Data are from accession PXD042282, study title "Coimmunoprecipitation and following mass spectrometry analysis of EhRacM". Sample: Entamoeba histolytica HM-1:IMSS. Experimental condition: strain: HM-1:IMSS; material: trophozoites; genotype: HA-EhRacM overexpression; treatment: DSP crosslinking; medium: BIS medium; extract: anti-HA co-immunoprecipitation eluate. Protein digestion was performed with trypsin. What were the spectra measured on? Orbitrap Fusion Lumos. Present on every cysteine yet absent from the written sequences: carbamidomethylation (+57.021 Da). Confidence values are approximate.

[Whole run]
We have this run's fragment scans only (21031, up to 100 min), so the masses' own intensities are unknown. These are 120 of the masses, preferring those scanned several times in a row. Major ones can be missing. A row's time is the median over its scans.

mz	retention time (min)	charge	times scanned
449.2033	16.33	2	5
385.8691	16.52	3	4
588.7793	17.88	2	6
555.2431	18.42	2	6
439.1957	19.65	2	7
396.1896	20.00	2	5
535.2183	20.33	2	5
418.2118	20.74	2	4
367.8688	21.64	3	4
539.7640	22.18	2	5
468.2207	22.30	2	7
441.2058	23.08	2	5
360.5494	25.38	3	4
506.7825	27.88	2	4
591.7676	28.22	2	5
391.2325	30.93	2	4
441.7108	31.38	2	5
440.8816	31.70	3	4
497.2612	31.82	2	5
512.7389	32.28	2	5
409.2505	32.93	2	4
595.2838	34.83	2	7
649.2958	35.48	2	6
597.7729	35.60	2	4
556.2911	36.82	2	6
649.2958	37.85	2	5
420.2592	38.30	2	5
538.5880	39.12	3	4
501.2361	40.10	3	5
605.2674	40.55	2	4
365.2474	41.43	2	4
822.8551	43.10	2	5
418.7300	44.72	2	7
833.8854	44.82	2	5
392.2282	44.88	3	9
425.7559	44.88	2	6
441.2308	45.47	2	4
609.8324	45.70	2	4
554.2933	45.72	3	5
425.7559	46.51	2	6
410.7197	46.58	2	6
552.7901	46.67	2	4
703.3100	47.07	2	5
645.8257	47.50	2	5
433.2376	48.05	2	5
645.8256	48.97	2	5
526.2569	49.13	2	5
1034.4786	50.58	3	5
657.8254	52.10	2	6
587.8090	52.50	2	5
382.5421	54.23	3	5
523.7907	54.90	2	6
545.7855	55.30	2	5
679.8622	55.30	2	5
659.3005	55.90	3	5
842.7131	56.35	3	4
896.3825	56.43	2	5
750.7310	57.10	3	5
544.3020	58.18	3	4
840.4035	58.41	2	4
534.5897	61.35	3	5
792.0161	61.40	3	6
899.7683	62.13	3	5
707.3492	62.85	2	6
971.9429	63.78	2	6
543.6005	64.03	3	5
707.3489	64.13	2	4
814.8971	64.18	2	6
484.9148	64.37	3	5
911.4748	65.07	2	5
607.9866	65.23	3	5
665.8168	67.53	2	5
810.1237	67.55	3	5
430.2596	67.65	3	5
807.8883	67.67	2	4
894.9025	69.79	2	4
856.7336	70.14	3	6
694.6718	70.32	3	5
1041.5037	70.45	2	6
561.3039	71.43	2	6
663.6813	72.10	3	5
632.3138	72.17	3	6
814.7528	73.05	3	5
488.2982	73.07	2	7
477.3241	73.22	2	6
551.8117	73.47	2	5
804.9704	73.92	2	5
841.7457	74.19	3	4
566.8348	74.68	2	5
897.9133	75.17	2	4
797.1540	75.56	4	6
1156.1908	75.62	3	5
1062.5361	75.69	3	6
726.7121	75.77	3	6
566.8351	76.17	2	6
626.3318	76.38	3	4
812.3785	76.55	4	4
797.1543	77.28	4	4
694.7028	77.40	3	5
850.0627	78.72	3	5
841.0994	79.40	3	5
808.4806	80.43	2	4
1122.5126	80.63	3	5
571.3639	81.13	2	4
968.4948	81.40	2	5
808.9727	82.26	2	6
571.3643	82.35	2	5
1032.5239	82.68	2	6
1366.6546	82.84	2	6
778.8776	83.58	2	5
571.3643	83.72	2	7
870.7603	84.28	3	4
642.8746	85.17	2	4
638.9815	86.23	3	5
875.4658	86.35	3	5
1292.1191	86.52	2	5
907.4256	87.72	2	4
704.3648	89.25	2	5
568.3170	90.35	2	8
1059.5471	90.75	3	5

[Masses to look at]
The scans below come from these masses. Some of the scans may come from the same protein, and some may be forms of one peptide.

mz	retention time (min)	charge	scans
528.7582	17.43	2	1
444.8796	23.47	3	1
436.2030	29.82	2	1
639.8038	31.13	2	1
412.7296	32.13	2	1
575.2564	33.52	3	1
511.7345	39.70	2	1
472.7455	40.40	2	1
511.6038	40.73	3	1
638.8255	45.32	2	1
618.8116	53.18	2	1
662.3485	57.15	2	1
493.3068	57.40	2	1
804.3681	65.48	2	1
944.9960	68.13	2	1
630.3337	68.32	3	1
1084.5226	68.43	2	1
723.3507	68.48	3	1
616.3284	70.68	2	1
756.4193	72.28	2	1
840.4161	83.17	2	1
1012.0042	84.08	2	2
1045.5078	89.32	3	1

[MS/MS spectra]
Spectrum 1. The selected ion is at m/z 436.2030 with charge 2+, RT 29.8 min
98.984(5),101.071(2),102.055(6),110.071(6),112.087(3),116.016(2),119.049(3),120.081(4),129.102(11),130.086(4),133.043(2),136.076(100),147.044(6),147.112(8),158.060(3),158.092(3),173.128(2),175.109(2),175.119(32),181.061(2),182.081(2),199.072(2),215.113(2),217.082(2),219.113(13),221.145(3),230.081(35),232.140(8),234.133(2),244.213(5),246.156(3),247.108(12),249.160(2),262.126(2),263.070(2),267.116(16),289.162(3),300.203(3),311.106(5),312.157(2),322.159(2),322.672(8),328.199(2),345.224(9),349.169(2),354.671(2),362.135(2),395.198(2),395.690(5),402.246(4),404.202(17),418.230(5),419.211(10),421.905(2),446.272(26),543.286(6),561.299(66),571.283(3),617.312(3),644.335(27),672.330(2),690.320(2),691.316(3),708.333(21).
Peak assignments:
175.119: y1+ +R
232.140: y2+ +G
345.224: y3+ +L
446.272: y4+ +T
561.299: y5+ +D
708.333: y6+ +M(+15.99)
354.671: y6++
311.106: b2+ +YM(+15.99)
158.092: y1-NH3+
215.113: y2-NH3+
328.199: y3-NH3+
543.286: y5-H2O+
644.335: y6-CH4SO+
690.320: y6-H2O+
322.672: y6-CH4SO++
247.108: b2-CH4SO+
362.135: b3-CH4SO+
404.202: prec-CH4SO++
199.072: internal DT-H2O
217.082: internal DT
263.070: internal M(+15.99)D
112.087: immonium R-NH3
136.076: immonium Y
Best candidate: YM(+15.99)DTLGR, probability 99%

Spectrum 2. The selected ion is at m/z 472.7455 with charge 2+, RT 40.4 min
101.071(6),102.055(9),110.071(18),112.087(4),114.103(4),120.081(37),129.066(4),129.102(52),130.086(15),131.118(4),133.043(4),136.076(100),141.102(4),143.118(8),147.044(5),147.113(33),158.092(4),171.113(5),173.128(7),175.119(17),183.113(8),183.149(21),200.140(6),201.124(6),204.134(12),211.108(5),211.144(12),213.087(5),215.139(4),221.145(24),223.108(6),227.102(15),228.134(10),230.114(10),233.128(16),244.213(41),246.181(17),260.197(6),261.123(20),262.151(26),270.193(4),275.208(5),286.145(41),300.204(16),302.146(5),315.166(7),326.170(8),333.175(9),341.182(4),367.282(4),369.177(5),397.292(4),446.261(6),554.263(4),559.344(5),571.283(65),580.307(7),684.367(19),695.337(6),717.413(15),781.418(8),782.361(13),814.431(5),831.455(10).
Peak assignments:
175.119: y1+ +R
262.151: y2+ +S
571.283: y5+ +PPD
286.145: y5++
684.367: y6+ +L
781.418: y7+ +P
261.123: b2+ +YP
158.092: y1-NH3+
233.128: a2+
112.087: immonium R-NH3
136.076: immonium Y
Best candidate: YPLPPDSR, probability 99%
Likely also present: LNGTLIEGK/2 at m/z 472.78, with y1+ 147.113, y2+ 204.134, b2+ 228.134, y3+ 333.175, y4+ 446.261, y5+ 559.344, y7+ 717.413, y8+ 831.455

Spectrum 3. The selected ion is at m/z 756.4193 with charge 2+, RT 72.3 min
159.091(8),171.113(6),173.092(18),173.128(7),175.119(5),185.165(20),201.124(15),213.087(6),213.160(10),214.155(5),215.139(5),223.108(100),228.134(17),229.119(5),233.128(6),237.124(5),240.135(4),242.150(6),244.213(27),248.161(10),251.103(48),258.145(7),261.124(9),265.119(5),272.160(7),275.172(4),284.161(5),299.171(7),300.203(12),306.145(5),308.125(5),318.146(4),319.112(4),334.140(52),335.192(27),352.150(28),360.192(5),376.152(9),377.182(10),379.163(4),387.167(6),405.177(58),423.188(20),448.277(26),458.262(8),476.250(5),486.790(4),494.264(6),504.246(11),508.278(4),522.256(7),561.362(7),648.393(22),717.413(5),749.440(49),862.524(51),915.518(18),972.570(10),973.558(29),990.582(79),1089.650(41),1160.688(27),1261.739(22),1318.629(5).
Peak assignments:
248.161: y2+ +TK
335.192: y3+ +S
448.277: y4+ +L
561.362: y5+ +I
648.393: y6+ +S
749.440: y7+ +T
862.524: y8+ +L
990.582: y9+ +Q
1089.650: y10+ +V
1160.688: y11+ +A
1261.739: y12+ +T
251.103: b2+ +SY
352.150: b3+ +T
423.188: b4+ +A
522.256: b5+ +V
972.570: y9-H2O+
973.558: y9-NH3+
486.790: y9-H2O++
334.140: b3-H2O+
405.177: b4-H2O+
504.246: b5-H2O+
223.108: a2+
494.264: a5+
171.113: internal AV
173.092: internal TA
173.128: internal SI-CO
201.124: internal SI
214.155: internal QL-CO
215.139: internal LT
228.134: internal VQ
237.124: internal YT-CO
242.150: internal QL
265.119: internal YT
272.160: internal TAV
299.171: internal AVQ
Best candidate: SYTAVQLTSILSTK, probability 99%

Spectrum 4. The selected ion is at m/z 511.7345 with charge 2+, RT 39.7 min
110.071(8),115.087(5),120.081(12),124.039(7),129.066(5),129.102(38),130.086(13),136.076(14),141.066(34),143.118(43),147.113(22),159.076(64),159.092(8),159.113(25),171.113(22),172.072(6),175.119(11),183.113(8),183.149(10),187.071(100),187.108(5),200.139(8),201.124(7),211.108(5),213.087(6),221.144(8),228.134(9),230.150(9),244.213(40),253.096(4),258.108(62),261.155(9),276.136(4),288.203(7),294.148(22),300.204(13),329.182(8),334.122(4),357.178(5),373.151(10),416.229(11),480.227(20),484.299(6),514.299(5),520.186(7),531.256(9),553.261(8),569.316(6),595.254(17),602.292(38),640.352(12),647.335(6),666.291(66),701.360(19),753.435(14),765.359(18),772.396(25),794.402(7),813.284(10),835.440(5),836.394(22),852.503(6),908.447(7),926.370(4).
Peak assignments:
147.113: y1+ +K
294.148: y2+ +M(+15.99)
480.227: y3+ +W
595.254: y4+ +D
666.291: y5+ +A
765.359: y6+ +V
836.394: y7+ +A
187.071: b2+ +GE
258.108: b3+ +A
357.178: b4+ +V
129.102: y1-H2O+
130.086: y1-NH3+
230.150: y2-CH4SO+
276.136: y2-H2O+
416.229: y3-CH4SO+
531.256: y4-CH4SO+
602.292: y5-CH4SO+
701.360: y6-CH4SO+
772.396: y7-CH4SO+
159.076: a2+
329.182: a4+
143.118: internal AV-CO
171.113: internal AV
334.122: internal WM(+15.99)
373.151: internal ADW
520.186: internal ADWM(+15.99)
159.092: immonium W
Best candidate: GEAVADWM(+15.99)K, probability 99%

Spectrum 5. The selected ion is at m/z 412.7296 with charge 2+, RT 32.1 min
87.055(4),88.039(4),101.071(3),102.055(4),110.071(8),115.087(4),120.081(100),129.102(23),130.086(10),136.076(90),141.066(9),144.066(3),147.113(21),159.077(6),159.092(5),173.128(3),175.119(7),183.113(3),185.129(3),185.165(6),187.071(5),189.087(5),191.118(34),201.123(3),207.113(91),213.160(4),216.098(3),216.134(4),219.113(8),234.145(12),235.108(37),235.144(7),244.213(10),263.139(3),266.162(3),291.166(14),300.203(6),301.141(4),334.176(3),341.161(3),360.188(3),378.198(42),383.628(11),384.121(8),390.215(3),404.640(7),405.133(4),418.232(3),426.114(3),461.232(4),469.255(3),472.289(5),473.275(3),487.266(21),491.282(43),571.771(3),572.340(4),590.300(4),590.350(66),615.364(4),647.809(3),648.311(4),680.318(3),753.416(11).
Peak assignments:
147.113: y1+ +K
234.145: y2+ +S
291.166: y3+ +G
378.198: y4+ +S
491.282: y5+ +L
590.350: y6+ +V
753.416: y7+ +Y
235.108: b2+ +AY
334.176: b3+ +V
129.102: y1-H2O+
130.086: y1-NH3+
216.134: y2-H2O+
360.188: y4-H2O+
473.275: y5-H2O+
572.340: y6-H2O+
207.113: a2+
173.128: internal LS-CO
183.113: internal LS-H2O
185.165: internal VL-CO
201.123: internal LS
213.160: internal VL
235.144: internal YV-CO
263.139: internal YV
136.076: immonium Y
Best candidate: AYVLSGSK, probability 99%

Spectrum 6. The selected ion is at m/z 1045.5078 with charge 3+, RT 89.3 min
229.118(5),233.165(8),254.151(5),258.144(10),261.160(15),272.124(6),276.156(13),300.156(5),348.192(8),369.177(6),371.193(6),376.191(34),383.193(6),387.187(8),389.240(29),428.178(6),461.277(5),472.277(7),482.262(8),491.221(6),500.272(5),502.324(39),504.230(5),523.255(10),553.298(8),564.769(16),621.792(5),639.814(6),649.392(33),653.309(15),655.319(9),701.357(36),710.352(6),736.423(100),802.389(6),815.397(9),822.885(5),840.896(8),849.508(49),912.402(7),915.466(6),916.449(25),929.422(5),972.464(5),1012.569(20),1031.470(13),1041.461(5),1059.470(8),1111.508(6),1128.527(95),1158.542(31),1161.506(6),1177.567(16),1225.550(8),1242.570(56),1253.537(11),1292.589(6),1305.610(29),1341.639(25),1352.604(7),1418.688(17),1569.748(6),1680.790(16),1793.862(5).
Peak assignments:
376.191: y3+ +SNR
491.221: y4+ +D
701.357: y6+ +PL
815.397: y7+ +N
916.449: y8+ +T
1031.470: y9+ +D
1128.527: y10+ +P
564.769: y10++
1242.570: y11+ +N
621.792: y11++
1341.639: y12+ +V
1569.748: y14+ +DI
915.466: y16++ +LF
504.230: b5+
912.402: b9+
1059.470: b10+ +F
1158.542: b11+ +V
1305.610: b12+ +F
653.309: b12++
1418.688: b13+ +L
1680.790: b15+ +FD
840.896: b15++
1793.862: b16+ +I
1111.508: y10-NH3+
1225.550: y11-NH3+
272.124: b3-H2O+
371.193: b4-H2O+
1041.461: b10-H2O+
229.118: internal DI
233.165: internal FL-CO
261.160: internal FL
428.178: internal NPDT
523.255: internal FLFD
655.319: internal PHSSFV
Best candidate: TSTVDPHSSFVFLFDIVNPDTNPLDSNR, probability 99%

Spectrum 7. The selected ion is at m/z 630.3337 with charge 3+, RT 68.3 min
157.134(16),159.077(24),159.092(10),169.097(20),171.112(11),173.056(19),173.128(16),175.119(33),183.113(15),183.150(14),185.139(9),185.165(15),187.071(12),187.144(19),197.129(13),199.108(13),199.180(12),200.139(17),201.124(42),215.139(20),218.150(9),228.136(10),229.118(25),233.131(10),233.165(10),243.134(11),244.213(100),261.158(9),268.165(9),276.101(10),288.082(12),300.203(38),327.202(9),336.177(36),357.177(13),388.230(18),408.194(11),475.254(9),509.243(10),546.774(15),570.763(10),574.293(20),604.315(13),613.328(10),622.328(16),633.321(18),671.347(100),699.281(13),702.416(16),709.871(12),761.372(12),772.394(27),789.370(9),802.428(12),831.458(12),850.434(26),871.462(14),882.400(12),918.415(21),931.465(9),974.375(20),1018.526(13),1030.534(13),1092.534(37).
Peak assignments:
574.293: y5+
671.347: y6+ +P
336.177: y6++
772.394: y7+ +T
871.462: y8+ +V
261.158: b2+ +FL
408.194: b3+ +M(+15.99)
509.243: b4+ +T
622.328: b5+ +I
850.434: b7+ +LD
1018.526: b9+ +PA
604.315: b5-H2O+
233.165: a2+
268.165: internal PAV
Best candidate: FLM(+15.99)TILDPAVTPGQNQK, probability 99%

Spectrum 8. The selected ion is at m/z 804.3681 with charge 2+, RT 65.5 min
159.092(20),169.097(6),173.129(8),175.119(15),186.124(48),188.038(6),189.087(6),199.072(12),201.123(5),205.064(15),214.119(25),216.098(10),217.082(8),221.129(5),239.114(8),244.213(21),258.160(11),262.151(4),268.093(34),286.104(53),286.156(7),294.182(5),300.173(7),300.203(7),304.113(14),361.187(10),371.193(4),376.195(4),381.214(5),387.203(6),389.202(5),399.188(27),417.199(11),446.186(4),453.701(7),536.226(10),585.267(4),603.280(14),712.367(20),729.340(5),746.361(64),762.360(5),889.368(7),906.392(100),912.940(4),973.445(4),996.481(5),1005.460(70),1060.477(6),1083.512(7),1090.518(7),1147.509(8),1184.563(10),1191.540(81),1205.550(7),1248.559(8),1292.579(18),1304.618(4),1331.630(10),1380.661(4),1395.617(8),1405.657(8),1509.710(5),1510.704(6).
Peak assignments:
175.119: y1+ +R
262.151: y2+ +S
376.195: y3+ +N
536.226: y4+ +C
746.361: y6+ +PI
906.392: y7+ +C
453.701: y7++
1005.460: y8+ +V
1191.540: y9+ +W
1304.618: y10+ +I
217.082: b2+ +DT
304.113: b3+ +S
417.199: b4+ +I
603.280: b5+ +W
729.340: y6-NH3+
889.368: y7-NH3+
199.072: b2-H2O+
286.104: b3-H2O+
399.188: b4-H2O+
585.267: b5-H2O+
189.087: a2+
389.202: a4+
173.129: internal SI-CO
201.123: internal SI
258.160: internal WV-CO
286.156: internal WV
300.173: internal IW
387.203: internal SIW
446.186: internal WVC
159.092: immonium W
Best candidate: DTSIWVCPICNSR, probability 99%

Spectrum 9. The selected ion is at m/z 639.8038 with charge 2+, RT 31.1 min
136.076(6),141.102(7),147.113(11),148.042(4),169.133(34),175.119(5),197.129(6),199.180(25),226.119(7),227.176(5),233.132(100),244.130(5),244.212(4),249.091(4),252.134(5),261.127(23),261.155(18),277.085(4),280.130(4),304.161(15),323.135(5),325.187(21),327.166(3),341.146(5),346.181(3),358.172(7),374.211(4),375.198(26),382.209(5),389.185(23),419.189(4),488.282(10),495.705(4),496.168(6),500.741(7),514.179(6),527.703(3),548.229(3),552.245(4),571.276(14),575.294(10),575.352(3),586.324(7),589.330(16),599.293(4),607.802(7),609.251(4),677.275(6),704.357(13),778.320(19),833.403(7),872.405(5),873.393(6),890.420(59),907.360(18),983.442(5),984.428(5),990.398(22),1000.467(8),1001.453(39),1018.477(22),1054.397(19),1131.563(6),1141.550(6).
Peak assignments:
147.113: y1+ +K
261.155: y2+ +N
375.198: y3+ +N
488.282: y4+ +L
589.330: y5+ +T
704.357: y6+ +D
833.403: y7+ +E
890.420: y8+ +G
1018.477: y9+ +Q
1131.563: y10+ +L
261.127: b2+ +M(+15.99)L
389.185: b3+ +Q
244.130: y2-NH3+
358.172: y3-NH3+
872.405: y8-H2O+
873.393: y8-NH3+
1000.467: y9-H2O+
1001.453: y9-NH3+
500.741: y9-H2O++
197.129: b2-CH4SO+
325.187: b3-CH4SO+
382.209: b4-CH4SO+
233.132: a2+
607.802: prec-CH4SO++
Best candidate: M(+15.99)LQGEDTLNNK, probability 99%
Likely also present: LIM(+15.99)ETEEDER/2 at m/z 640.79, with y1+ 175.119, b2+ 227.176, y2+ 304.161, b3+ 374.211, y3+ 419.189, y4+ 548.229, y5+ 677.275, y6+ 778.320, y7+ 907.360, y8+ 1054.397

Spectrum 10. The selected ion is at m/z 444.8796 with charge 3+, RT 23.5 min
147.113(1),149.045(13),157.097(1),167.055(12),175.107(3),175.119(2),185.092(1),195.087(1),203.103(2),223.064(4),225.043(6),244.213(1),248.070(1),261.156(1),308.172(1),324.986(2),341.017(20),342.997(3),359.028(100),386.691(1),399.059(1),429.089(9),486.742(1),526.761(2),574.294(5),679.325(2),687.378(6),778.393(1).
Peak assignments:
147.113: y1+ +K
261.156: y2+ +N
679.325: y6+
778.393: y7+ +V
486.742: y9++ +GH
248.070: b2+ +SC
Best candidate: SCIGHVTTSENK, probability 90%

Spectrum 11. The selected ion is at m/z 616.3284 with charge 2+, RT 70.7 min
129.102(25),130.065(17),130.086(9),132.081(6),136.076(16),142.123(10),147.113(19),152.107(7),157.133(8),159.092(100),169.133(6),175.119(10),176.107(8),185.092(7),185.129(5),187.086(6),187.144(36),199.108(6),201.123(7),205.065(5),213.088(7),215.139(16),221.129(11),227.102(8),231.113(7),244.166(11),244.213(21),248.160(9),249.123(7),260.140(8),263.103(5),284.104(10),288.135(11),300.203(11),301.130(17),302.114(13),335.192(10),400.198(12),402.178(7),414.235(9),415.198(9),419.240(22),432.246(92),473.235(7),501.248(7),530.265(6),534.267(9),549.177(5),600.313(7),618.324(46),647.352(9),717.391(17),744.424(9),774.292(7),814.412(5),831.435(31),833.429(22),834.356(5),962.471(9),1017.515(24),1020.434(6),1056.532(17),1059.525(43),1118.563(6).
Peak assignments:
147.113: y1+ +K
248.160: y2+ +T
335.192: y3+ +S
432.246: y4+ +P
618.324: y5+ +W
717.391: y6+ +V
831.435: y7+ +N
1017.515: y8+ +W
1118.563: y9+ +T
215.139: b2+ +LT
129.102: y1-H2O+
130.086: y1-NH3+
414.235: y4-H2O+
600.313: y5-H2O+
814.412: y7-NH3+
187.144: a2+
185.092: internal PS
260.140: internal TW-CO
288.135: internal TW
301.130: internal WN
400.198: internal WNV
402.178: internal TWN
501.248: internal TWNV
159.092: immonium W
Best candidate: LTWNVWPSTK, probability 99%

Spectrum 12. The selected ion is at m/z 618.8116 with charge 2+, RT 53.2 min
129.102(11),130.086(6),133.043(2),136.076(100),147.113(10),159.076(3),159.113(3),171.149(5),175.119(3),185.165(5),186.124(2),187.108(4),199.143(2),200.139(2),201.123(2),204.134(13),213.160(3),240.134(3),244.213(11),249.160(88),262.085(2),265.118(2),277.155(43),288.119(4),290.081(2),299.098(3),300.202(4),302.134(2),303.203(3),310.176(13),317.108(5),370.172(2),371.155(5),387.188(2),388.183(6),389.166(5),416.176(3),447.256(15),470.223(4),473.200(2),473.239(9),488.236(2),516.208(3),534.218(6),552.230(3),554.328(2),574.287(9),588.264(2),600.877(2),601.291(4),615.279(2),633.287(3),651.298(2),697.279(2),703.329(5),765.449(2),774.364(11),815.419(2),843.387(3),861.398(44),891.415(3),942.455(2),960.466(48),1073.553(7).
Peak assignments:
147.113: y1+ +K
310.176: y2+ +Y
473.239: y3+ +Y
574.287: y4+ +T
703.329: y5+ +E
774.364: y6+ +A
861.398: y7+ +S
960.466: y8+ +V
1073.553: y9+ +L
277.155: b2+ +YL
129.102: y1-H2O+
130.086: y1-NH3+
843.387: y7-H2O+
942.455: y8-H2O+
249.160: a2+
159.076: internal SA
159.113: internal VS-CO
185.165: internal LV-CO
187.108: internal VS
213.160: internal LV
265.118: internal TY
288.119: internal SAE
302.134: internal AET
387.188: internal VSAE
389.166: internal SAET
136.076: immonium Y
Best candidate: YLVSAETYYK, probability 99%

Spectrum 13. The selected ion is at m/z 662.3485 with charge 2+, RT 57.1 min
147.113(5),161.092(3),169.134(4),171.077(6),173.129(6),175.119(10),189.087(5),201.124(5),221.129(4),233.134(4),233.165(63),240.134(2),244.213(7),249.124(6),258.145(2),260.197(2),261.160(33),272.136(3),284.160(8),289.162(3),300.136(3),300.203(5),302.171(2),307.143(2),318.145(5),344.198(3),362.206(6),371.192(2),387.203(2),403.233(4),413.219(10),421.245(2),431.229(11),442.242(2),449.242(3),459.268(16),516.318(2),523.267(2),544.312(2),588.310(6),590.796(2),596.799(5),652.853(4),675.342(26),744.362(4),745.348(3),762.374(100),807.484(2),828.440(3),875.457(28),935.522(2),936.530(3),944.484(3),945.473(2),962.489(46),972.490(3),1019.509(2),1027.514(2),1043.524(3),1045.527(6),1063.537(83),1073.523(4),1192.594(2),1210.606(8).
Peak assignments:
175.119: y1+ +R
289.162: y2+ +N
459.268: y4+ +GL
588.310: y5+ +E
675.342: y6+ +S
762.374: y7+ +S
875.457: y8+ +I
962.489: y9+ +S
1063.537: y10+ +T
1210.606: y11+ +F
261.160: b2+ +LF
362.206: b3+ +T
449.242: b4+ +S
272.136: y2-NH3+
442.242: y4-NH3+
744.362: y7-H2O+
745.348: y7-NH3+
944.484: y9-H2O+
1045.527: y10-H2O+
523.267: y10-H2O++
1192.594: y11-H2O+
596.799: y11-H2O++
344.198: b3-H2O+
431.229: b4-H2O+
544.312: b5-H2O+
233.165: a2+
421.245: a4+
161.092: internal TS-CO
171.077: internal TS-H2O
173.129: internal SI-CO
189.087: internal TS
201.124: internal SI
221.129: internal FT-CO
249.124: internal FT
284.160: internal TSI-H2O
302.171: internal TSI
Best candidate: LFTSISSEGLNR, probability 99%

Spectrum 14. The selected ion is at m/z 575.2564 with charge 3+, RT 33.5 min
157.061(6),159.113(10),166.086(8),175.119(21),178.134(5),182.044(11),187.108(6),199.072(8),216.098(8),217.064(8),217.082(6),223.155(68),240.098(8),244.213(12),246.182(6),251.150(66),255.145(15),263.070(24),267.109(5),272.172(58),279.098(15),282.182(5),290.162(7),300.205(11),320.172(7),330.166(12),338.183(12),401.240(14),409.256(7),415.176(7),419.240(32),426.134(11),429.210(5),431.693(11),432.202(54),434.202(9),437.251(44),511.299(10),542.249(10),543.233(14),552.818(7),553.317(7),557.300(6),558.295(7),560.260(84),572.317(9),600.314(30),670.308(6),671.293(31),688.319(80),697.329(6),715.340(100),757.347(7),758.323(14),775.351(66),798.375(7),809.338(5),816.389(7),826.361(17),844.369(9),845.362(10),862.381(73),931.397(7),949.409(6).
Peak assignments:
175.119: y1+ +R
272.172: y2+ +P
432.202: y3+ +C
560.260: y4+ +Q
688.319: y5+ +Q
775.351: y6+ +S
251.150: b2+ +HI
338.183: b3+ +S
437.251: b4+ +V
600.314: b5+ +Y
715.340: b6+ +D
862.381: b7+ +M(+15.99)
431.693: b7++
949.409: b8+ +S
255.145: y2-NH3+
415.176: y3-NH3+
542.249: y4-H2O+
543.233: y4-NH3+
671.293: y5-NH3+
757.347: y6-H2O+
758.323: y6-NH3+
845.362: y7-NH3+
320.172: b3-H2O+
419.240: b4-H2O+
697.329: b6-H2O+
798.375: b7-CH4SO+
844.369: b7-H2O+
931.397: b8-H2O+
223.155: a2+
409.256: a4+
572.317: a5+
159.113: internal SV-CO
187.108: internal SV
216.098: internal SQ
263.070: internal DM(+15.99)
279.098: internal YD
426.134: internal YDM(+15.99)
Best candidate: HISVYDM(+15.99)SSQQCPR, probability 99%

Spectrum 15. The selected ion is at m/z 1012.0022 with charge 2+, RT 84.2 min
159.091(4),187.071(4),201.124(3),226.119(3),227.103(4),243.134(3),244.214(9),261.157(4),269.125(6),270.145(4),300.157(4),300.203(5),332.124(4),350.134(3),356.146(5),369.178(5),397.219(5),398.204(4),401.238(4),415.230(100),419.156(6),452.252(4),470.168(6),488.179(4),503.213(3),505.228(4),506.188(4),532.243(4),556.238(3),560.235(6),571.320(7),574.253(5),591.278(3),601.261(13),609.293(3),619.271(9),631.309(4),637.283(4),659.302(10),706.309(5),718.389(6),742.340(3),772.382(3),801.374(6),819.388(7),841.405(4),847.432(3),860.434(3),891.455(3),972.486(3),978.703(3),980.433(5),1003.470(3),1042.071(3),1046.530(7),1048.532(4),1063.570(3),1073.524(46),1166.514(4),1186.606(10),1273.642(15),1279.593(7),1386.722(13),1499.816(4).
Peak assignments:
261.157: y2+ +NK
415.230: y4+ +PG
571.320: y6+ +GV
718.389: y7+ +F
847.432: y8+ +E
1073.524: y10+ +PE
1186.606: y11+ +L
1273.642: y12+ +S
1386.722: y13+ +L
1499.816: y14+ +L
187.071: b2+ +EG
350.134: b3+ +Y
637.283: b6+ +SSL
397.219: y4-H2O+
398.204: y4-NH3+
332.124: b3-H2O+
419.156: b4-H2O+
506.188: b5-H2O+
619.271: b6-H2O+
819.388: b8-H2O+
201.124: internal SL
227.103: internal PE
269.125: internal PGN
356.146: internal PEE
401.238: internal SSLL
503.213: internal PEEF
560.235: internal PEEFG
659.302: internal PEEFGV
Best candidate: EGYSSLLSLPEEFGVPGNK, probability 99%

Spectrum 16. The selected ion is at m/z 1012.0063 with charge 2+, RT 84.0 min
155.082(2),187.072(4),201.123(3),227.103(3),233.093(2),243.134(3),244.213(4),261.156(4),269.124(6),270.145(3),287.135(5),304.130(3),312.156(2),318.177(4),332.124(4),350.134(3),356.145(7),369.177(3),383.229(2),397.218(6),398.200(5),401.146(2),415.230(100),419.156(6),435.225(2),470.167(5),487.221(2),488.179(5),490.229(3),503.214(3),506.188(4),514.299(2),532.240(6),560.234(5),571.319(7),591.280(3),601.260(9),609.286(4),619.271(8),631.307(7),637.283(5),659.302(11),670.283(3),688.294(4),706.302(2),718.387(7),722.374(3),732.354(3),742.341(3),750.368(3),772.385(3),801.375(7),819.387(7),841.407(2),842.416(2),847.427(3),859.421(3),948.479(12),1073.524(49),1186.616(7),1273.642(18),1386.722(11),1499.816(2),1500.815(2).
Same precursor as scan 15 and at about the same time. Recurring here: scan 15's y6+, y7+, y8+, y10+, y11+, y12+, y13+ and y14+.
Peak assignments:
261.156: y2+ +NK
318.177: y3+ +G
415.230: y4+ +P
514.299: y5+ +V
571.319: y6+ +G
718.387: y7+ +F
847.427: y8+ +E
1073.524: y10+ +PE
1186.616: y11+ +L
1273.642: y12+ +S
1386.722: y13+ +L
1499.816: y14+ +L
187.072: b2+ +EG
350.134: b3+ +Y
637.283: b6+ +SSL
750.368: b7+ +L
397.218: y4-H2O+
398.200: y4-NH3+
332.124: b3-H2O+
419.156: b4-H2O+
506.188: b5-H2O+
619.271: b6-H2O+
732.354: b7-H2O+
819.387: b8-H2O+
609.286: a6+
722.374: a7+
155.082: internal PG
201.123: internal SL
227.103: internal PE
269.124: internal PGN
356.145: internal PEE
503.214: internal PEEF
560.234: internal PEEFG
659.302: internal PEEFGV
1500.815: y14+ M+1
Best candidate: EGYSSLLSLPEEFGVPGNK, probability 99%

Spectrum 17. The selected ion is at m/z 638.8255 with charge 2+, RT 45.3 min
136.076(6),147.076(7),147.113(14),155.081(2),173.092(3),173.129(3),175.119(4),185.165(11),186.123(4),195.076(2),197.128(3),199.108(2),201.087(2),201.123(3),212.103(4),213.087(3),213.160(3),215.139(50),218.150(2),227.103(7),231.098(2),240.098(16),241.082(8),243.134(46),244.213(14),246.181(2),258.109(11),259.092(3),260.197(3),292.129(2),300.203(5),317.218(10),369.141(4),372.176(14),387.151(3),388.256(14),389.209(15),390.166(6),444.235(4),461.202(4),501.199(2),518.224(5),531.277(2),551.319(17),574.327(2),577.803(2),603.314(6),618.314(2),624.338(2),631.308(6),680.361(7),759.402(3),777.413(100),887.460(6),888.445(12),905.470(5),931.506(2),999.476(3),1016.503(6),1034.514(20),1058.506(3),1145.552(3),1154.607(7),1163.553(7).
Peak assignments:
147.113: y1+ +K
260.197: y2+ +L
317.218: y3+ +G
388.256: y4+ +A
551.319: y5+ +Y
680.361: y6+ +E
777.413: y7+ +P
389.209: y7++
905.470: y8+ +Q
1034.514: y9+ +E
1163.553: y10+ +E
243.134: b2+ +LE
372.176: b3+ +E
759.402: y7-H2O+
887.460: y8-H2O+
888.445: y8-NH3+
444.235: y8-H2O++
1016.503: y9-H2O+
1145.552: y10-H2O+
215.139: a2+
199.108: internal PE-CO
227.103: internal PE
231.098: internal EE-CO
240.098: internal EQ-H2O
241.082: internal EE-H2O
258.109: internal EQ
259.092: internal EE
292.129: internal YAG
369.141: internal EEQ-H2O
387.151: internal EEQ
390.166: internal PEY
461.202: internal PEYA
518.224: internal QPEY
631.308: internal PEYAGL
136.076: immonium Y
Best candidate: LEEQPEYAGLK, probability 99%

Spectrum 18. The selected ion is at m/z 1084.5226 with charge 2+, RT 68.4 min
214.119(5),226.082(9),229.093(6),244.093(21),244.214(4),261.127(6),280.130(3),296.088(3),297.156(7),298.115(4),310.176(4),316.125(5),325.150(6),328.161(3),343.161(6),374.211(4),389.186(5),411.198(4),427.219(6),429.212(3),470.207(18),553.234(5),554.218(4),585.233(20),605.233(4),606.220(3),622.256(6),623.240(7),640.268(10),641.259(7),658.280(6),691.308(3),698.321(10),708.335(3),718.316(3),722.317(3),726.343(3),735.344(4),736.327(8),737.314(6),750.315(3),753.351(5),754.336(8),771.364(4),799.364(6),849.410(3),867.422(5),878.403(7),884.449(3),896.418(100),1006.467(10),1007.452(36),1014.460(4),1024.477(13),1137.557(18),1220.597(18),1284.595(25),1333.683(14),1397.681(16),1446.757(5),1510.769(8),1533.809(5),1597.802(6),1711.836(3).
Peak assignments:
310.176: y2+ +YK
470.207: y3+ +C
585.233: y4+ +D
698.321: y5+ +L
799.364: y6+ +T
896.418: y7+ +P
1024.477: y8+ +Q
1137.557: y9+ +I
1284.595: y10+ +M(+15.99)
1397.681: y11+ +I
1510.769: y12+ +L
1597.802: y13+ +S
1711.836: y14+ +N
244.093: b2+ +EN
343.161: b3+ +V
658.280: b6+ +NNS
771.364: b7+ +L
884.449: b8+ +I
878.403: y7-H2O+
1006.467: y8-H2O+
1007.452: y8-NH3+
1220.597: y10-CH4SO+
1333.683: y11-CH4SO+
1533.809: y13-CH4SO+
226.082: b2-H2O+
325.150: b3-H2O+
553.234: b5-H2O+
554.218: b5-NH3+
640.268: b6-H2O+
641.259: b6-NH3+
753.351: b7-H2O+
754.336: b7-NH3+
867.422: b8-NH3+
1014.460: b9-NH3+
214.119: internal NV
229.093: internal NN
261.127: internal IM(+15.99)
298.115: internal NNS-H2O
316.125: internal NNS
328.161: internal NVN
374.211: internal LIM(+15.99)
389.186: internal M(+15.99)IQ
427.219: internal PTLD
429.212: internal NNSL
750.315: internal PTLDCY
Best candidate: ENVNNSLIM(+15.99)IQPTLDCYK, probability 99%

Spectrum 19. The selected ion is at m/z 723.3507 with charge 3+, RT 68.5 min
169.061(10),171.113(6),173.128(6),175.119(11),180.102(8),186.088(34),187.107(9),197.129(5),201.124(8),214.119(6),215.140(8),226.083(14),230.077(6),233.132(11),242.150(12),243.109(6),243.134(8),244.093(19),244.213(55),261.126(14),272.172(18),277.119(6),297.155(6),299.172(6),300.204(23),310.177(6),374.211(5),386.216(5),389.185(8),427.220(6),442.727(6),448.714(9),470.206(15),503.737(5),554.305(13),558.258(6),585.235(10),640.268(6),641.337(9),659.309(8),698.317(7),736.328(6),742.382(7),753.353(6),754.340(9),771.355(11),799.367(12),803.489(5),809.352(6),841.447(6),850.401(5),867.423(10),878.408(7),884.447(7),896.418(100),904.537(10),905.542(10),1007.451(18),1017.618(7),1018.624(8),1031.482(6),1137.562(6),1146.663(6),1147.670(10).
Same neutral mass as scan 18, in a different charge state and at about the same time. Recurring here: scan 18's b8+, y2+, y3+, y4+, y5+, y6+, y7+ and y9+.
Peak assignments:
310.177: y2+ +YK
470.206: y3+ +C
585.235: y4+ +D
698.317: y5+ +L
799.367: y6+ +T
896.418: y7+ +P
448.714: y7++
1137.562: y9+ +IQ
244.093: b2+ +EN
884.447: b8+
1031.482: b9+ +M(+15.99)
878.408: y7-H2O+
1007.451: y8-NH3+
503.737: y8-H2O++
226.083: b2-H2O+
640.268: b6-H2O+
753.353: b7-H2O+
754.340: b7-NH3+
867.423: b8-NH3+
374.211: internal LIM(+15.99)
389.185: internal M(+15.99)IQ
427.220: internal PTLD
Best candidate: ENVNNSLIM(+15.99)IQPTLDCYK, probability 99%
Likely also present: GQIEITSETLLIK/2 at m/z 722.92, with b2+ 186.088, b3+ 299.172, y7+ 803.489, y8+ 904.537, y9+ 1017.618, y10+ 1146.663

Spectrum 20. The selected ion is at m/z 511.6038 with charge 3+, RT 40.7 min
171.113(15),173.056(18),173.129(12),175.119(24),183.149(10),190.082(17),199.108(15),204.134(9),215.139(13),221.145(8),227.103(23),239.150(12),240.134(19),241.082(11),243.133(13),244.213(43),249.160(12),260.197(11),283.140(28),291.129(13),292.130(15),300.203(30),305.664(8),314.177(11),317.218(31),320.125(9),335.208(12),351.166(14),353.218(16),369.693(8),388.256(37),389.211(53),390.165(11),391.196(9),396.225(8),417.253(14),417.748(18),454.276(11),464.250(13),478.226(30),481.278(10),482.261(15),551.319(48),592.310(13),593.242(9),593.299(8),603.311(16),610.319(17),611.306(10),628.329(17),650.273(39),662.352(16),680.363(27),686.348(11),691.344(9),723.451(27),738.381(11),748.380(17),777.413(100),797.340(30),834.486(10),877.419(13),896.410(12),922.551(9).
Against scan 17, this peptide measures about 256.15 Da heavier. Shared peaks include that scan's y2+, y3+, y4+, y5+, y6+, y7+ and y7++. Shifted by that mass: that scan's b3+ to 628.329 (b5+ here).
Peak assignments:
260.197: y2+ +LK
317.218: y3+ +G
388.256: y4+ +A
551.319: y5+ +Y
680.363: y6+ +E
777.413: y7+ +P
389.211: y7++
628.329: b5+
662.352: y6-H2O+
239.150: b2-H2O+
240.134: b2-NH3+
353.218: b3-NH3+
481.278: b4-H2O+
482.261: b4-NH3+
610.319: b5-H2O+
611.306: b5-NH3+
305.664: b5-H2O++
738.381: b6-H2O+
369.693: b6-H2O++
292.130: internal YAG
390.165: internal PEY
Best candidate: QKLEEQPEYAGLK, probability 99%

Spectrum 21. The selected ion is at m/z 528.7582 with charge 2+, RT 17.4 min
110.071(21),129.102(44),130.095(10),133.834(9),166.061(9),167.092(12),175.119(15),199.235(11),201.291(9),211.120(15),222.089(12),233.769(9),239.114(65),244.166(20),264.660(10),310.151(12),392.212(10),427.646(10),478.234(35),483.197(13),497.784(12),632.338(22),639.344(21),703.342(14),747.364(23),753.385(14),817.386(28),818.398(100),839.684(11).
Peak assignments:
175.119: y1+ +R
632.338: y5+
747.364: y6+ +D
818.398: y7+ +A
478.234: y8++ +H
239.114: b2+ +TH
310.151: b3+ +A
211.120: a2+
110.071: immonium H
Best candidate: THADISQER, probability 99%

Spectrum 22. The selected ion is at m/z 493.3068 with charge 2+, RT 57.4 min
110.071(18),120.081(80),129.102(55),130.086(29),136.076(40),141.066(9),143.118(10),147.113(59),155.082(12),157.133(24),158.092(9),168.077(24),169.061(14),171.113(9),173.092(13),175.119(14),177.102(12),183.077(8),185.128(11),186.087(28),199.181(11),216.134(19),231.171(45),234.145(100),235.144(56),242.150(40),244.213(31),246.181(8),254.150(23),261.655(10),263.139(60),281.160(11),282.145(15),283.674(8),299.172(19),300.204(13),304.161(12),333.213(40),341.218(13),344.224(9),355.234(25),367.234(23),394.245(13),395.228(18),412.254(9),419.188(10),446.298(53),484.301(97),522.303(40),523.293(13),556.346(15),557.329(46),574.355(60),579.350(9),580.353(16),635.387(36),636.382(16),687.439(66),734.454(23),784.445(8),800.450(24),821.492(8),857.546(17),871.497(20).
Peak assignments:
147.113: y1+ +K
234.145: y2+ +S
333.213: y3+ +V
446.298: y4+ +L
574.355: y5+ +Q
687.439: y6+ +I
344.224: y6++
857.546: y8+ +GI
186.087: b2+ +QG
299.172: b3+ +I
412.254: b4+ +I
129.102: y1-H2O+
130.086: y1-NH3+
216.134: y2-H2O+
556.346: y5-H2O+
557.329: y5-NH3+
168.077: b2-H2O+
169.061: b2-NH3+
281.160: b3-H2O+
282.145: b3-NH3+
394.245: b4-H2O+
395.228: b4-NH3+
522.303: b5-H2O+
635.387: b6-H2O+
734.454: b7-H2O+
821.492: b8-H2O+
158.092: a2+
484.301: prec-H2O++
143.118: internal GI-CO
171.113: internal GI
242.150: internal IQ
341.218: internal QLV
355.234: internal IIQ
Best candidate: QGIIQLVSK, probability 99%

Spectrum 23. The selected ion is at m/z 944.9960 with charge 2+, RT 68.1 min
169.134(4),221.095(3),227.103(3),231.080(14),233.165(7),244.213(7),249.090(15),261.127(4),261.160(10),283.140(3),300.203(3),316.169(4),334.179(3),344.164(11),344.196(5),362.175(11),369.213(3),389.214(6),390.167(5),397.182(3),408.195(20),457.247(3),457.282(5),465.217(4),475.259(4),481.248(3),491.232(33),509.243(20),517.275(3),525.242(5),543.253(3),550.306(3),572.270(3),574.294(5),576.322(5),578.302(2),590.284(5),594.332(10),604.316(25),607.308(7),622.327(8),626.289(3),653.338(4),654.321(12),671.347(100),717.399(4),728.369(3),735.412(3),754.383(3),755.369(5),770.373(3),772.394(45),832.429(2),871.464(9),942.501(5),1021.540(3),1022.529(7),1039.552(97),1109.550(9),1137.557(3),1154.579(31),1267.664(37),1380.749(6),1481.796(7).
The same neutral mass as scan 7, in a different charge state and at about the same time. The peaks in common include that scan's b2+, b3+, b4+, b5+, y5+, y6+, y7+ and y8+.
Peak assignments:
389.214: y3+ +NQK
517.275: y4+ +Q
574.294: y5+ +G
671.347: y6+ +P
772.394: y7+ +T
871.464: y8+ +V
942.501: y9+ +A
1039.552: y10+ +P
1154.579: y11+ +D
1267.664: y12+ +L
1380.749: y13+ +I
1481.796: y14+ +T
261.160: b2+ +FL
408.195: b3+ +M(+15.99)
509.243: b4+ +T
622.327: b5+ +I
735.412: b6+ +L
654.321: y6-NH3+
754.383: y7-H2O+
755.369: y7-NH3+
1021.540: y10-H2O+
1022.529: y10-NH3+
1137.557: y11-NH3+
344.196: b3-CH4SO+
491.232: b4-H2O+
604.316: b5-H2O+
717.399: b6-H2O+
832.429: b7-H2O+
233.165: a2+
481.248: a4+
594.332: a5+
221.095: internal M(+15.99)T-CO
231.080: internal M(+15.99)T-H2O
249.090: internal M(+15.99)T
261.127: internal LM(+15.99)
283.140: internal PGQ
344.164: internal LM(+15.99)T-H2O
362.175: internal LM(+15.99)T
369.213: internal PAVT
397.182: internal PGQN
475.259: internal LM(+15.99)TI
525.242: internal PGQNQ
Best candidate: FLM(+15.99)TILDPAVTPGQNQK, probability 99%

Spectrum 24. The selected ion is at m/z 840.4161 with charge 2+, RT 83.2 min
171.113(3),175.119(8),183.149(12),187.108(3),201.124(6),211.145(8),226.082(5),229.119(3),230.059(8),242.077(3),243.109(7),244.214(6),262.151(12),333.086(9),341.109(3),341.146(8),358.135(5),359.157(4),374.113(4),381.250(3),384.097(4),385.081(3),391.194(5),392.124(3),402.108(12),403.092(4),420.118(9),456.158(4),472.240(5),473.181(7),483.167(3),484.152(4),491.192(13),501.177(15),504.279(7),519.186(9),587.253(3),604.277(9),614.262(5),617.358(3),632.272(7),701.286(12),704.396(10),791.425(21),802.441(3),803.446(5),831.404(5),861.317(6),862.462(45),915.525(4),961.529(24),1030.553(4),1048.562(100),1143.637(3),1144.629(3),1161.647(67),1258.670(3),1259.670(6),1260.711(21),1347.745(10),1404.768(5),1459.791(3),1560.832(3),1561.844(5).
Peak assignments:
175.119: y1+ +R
262.151: y2+ +S
391.194: y3+ +E
504.279: y4+ +L
617.358: y5+ +L
704.396: y6+ +S
791.425: y7+ +S
862.462: y8+ +A
961.529: y9+ +V
1048.562: y10+ +S
1161.647: y11+ +I
1260.711: y12+ +V
1347.745: y13+ +S
1404.768: y14+ +G
333.086: b3+ +CN(+0.98)G
420.118: b4+ +S
519.186: b5+ +V
632.272: b6+ +I
1030.553: y10-H2O+
1143.637: y11-H2O+
1144.629: y11-NH3+
402.108: b4-H2O+
403.092: b4-NH3+
501.177: b5-H2O+
614.262: b6-H2O+
701.286: b7-H2O+
392.124: a4+
491.192: a5+
604.277: a6+
831.404: prec-H2O++
171.113: internal VA
187.108: internal SV
201.124: internal IS
359.157: internal N(+0.98)GSV
Best candidate: CN(+0.98)GSVISVASSLLESR, probability 99%

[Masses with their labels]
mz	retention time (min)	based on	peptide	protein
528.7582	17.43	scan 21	THADISQER	Protein transport protein SEC23 (A0A8U0WPJ2)
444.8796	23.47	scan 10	SCIGHVTTSENK	Protein transport protein SEC23 (A0A8U0WPJ2)
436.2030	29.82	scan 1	YM(+15.99)DTLGR	Protein transport protein SEC23 (A0A8U0WPJ2)
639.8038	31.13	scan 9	M(+15.99)LQGEDTLNNK	Protein transport protein SEC23 (A0A8U0WPJ2)
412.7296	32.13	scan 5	AYVLSGSK	Protein transport protein SEC23 (A0A8U0WPJ2)
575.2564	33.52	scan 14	HISVYDM(+15.99)SSQQCPR	Protein transport protein SEC23 (A0A8U0WPJ2)
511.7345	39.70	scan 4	GEAVADWM(+15.99)K	Protein transport protein SEC23 (A0A8U0WPJ2)
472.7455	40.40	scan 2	YPLPPDSR	Protein transport protein SEC23 (A0A8U0WPJ2)
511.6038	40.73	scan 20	QKLEEQPEYAGLK	Protein transport protein SEC23 (A0A8U0WPJ2)
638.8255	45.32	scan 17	LEEQPEYAGLK	Protein transport protein SEC23 (A0A8U0WPJ2)
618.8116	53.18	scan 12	YLVSAETYYK	Protein transport protein SEC23 (A0A8U0WPJ2)
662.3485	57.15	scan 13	LFTSISSEGLNR	Protein transport protein SEC23 (A0A8U0WPJ2)
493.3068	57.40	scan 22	QGIIQLVSK	Protein transport protein SEC23 (A0A8U0WPJ2)
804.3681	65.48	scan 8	DTSIWVCPICNSR	Protein transport protein SEC23 (A0A8U0WPJ2)
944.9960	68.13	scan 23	FLM(+15.99)TILDPAVTPGQNQK	Protein transport protein SEC23 (A0A8U0WPJ2)
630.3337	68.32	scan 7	FLM(+15.99)TILDPAVTPGQNQK	Protein transport protein SEC23 (A0A8U0WPJ2)
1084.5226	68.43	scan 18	ENVNNSLIM(+15.99)IQPTLDCYK	Protein transport protein SEC23 (A0A8U0WPJ2)
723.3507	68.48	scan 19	ENVNNSLIM(+15.99)IQPTLDCYK	Protein transport protein SEC23 (A0A8U0WPJ2)
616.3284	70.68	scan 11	LTWNVWPSTK	Protein transport protein SEC23 (A0A8U0WPJ2)
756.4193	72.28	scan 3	SYTAVQLTSILSTK	Protein transport protein SEC23 (A0A8U0WPJ2)
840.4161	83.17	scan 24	CN(+0.98)GSVISVASSLLESR	Protein transport protein SEC23 (A0A8U0WPJ2)
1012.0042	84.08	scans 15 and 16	EGYSSLLSLPEEFGVPGNK	Protein transport protein SEC23 (A0A8U0WPJ2)
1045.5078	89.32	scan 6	TSTVDPHSSFVFLFDIVNPDTNPLDSNR	Protein transport protein SEC23 (A0A8U0WPJ2)

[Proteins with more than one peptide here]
- Scans 1, 2, 3, 4, 5, 6, 7, 8, 9, 10, 11, 12, 13, 14, 15, 16, 17, 18, 19, 20, 21, 22, 23 and 24: 21 peptides of Protein transport protein SEC23 (EHI_175480, A0A8U0WPJ2). These scans cover residues 14-23, 74-94, 156-191, 230-245, 277-285, 288-297, 354-364, 381-411, 414-457, 468-479, 577-594, 628-649 and 684-700 of its 726 residues.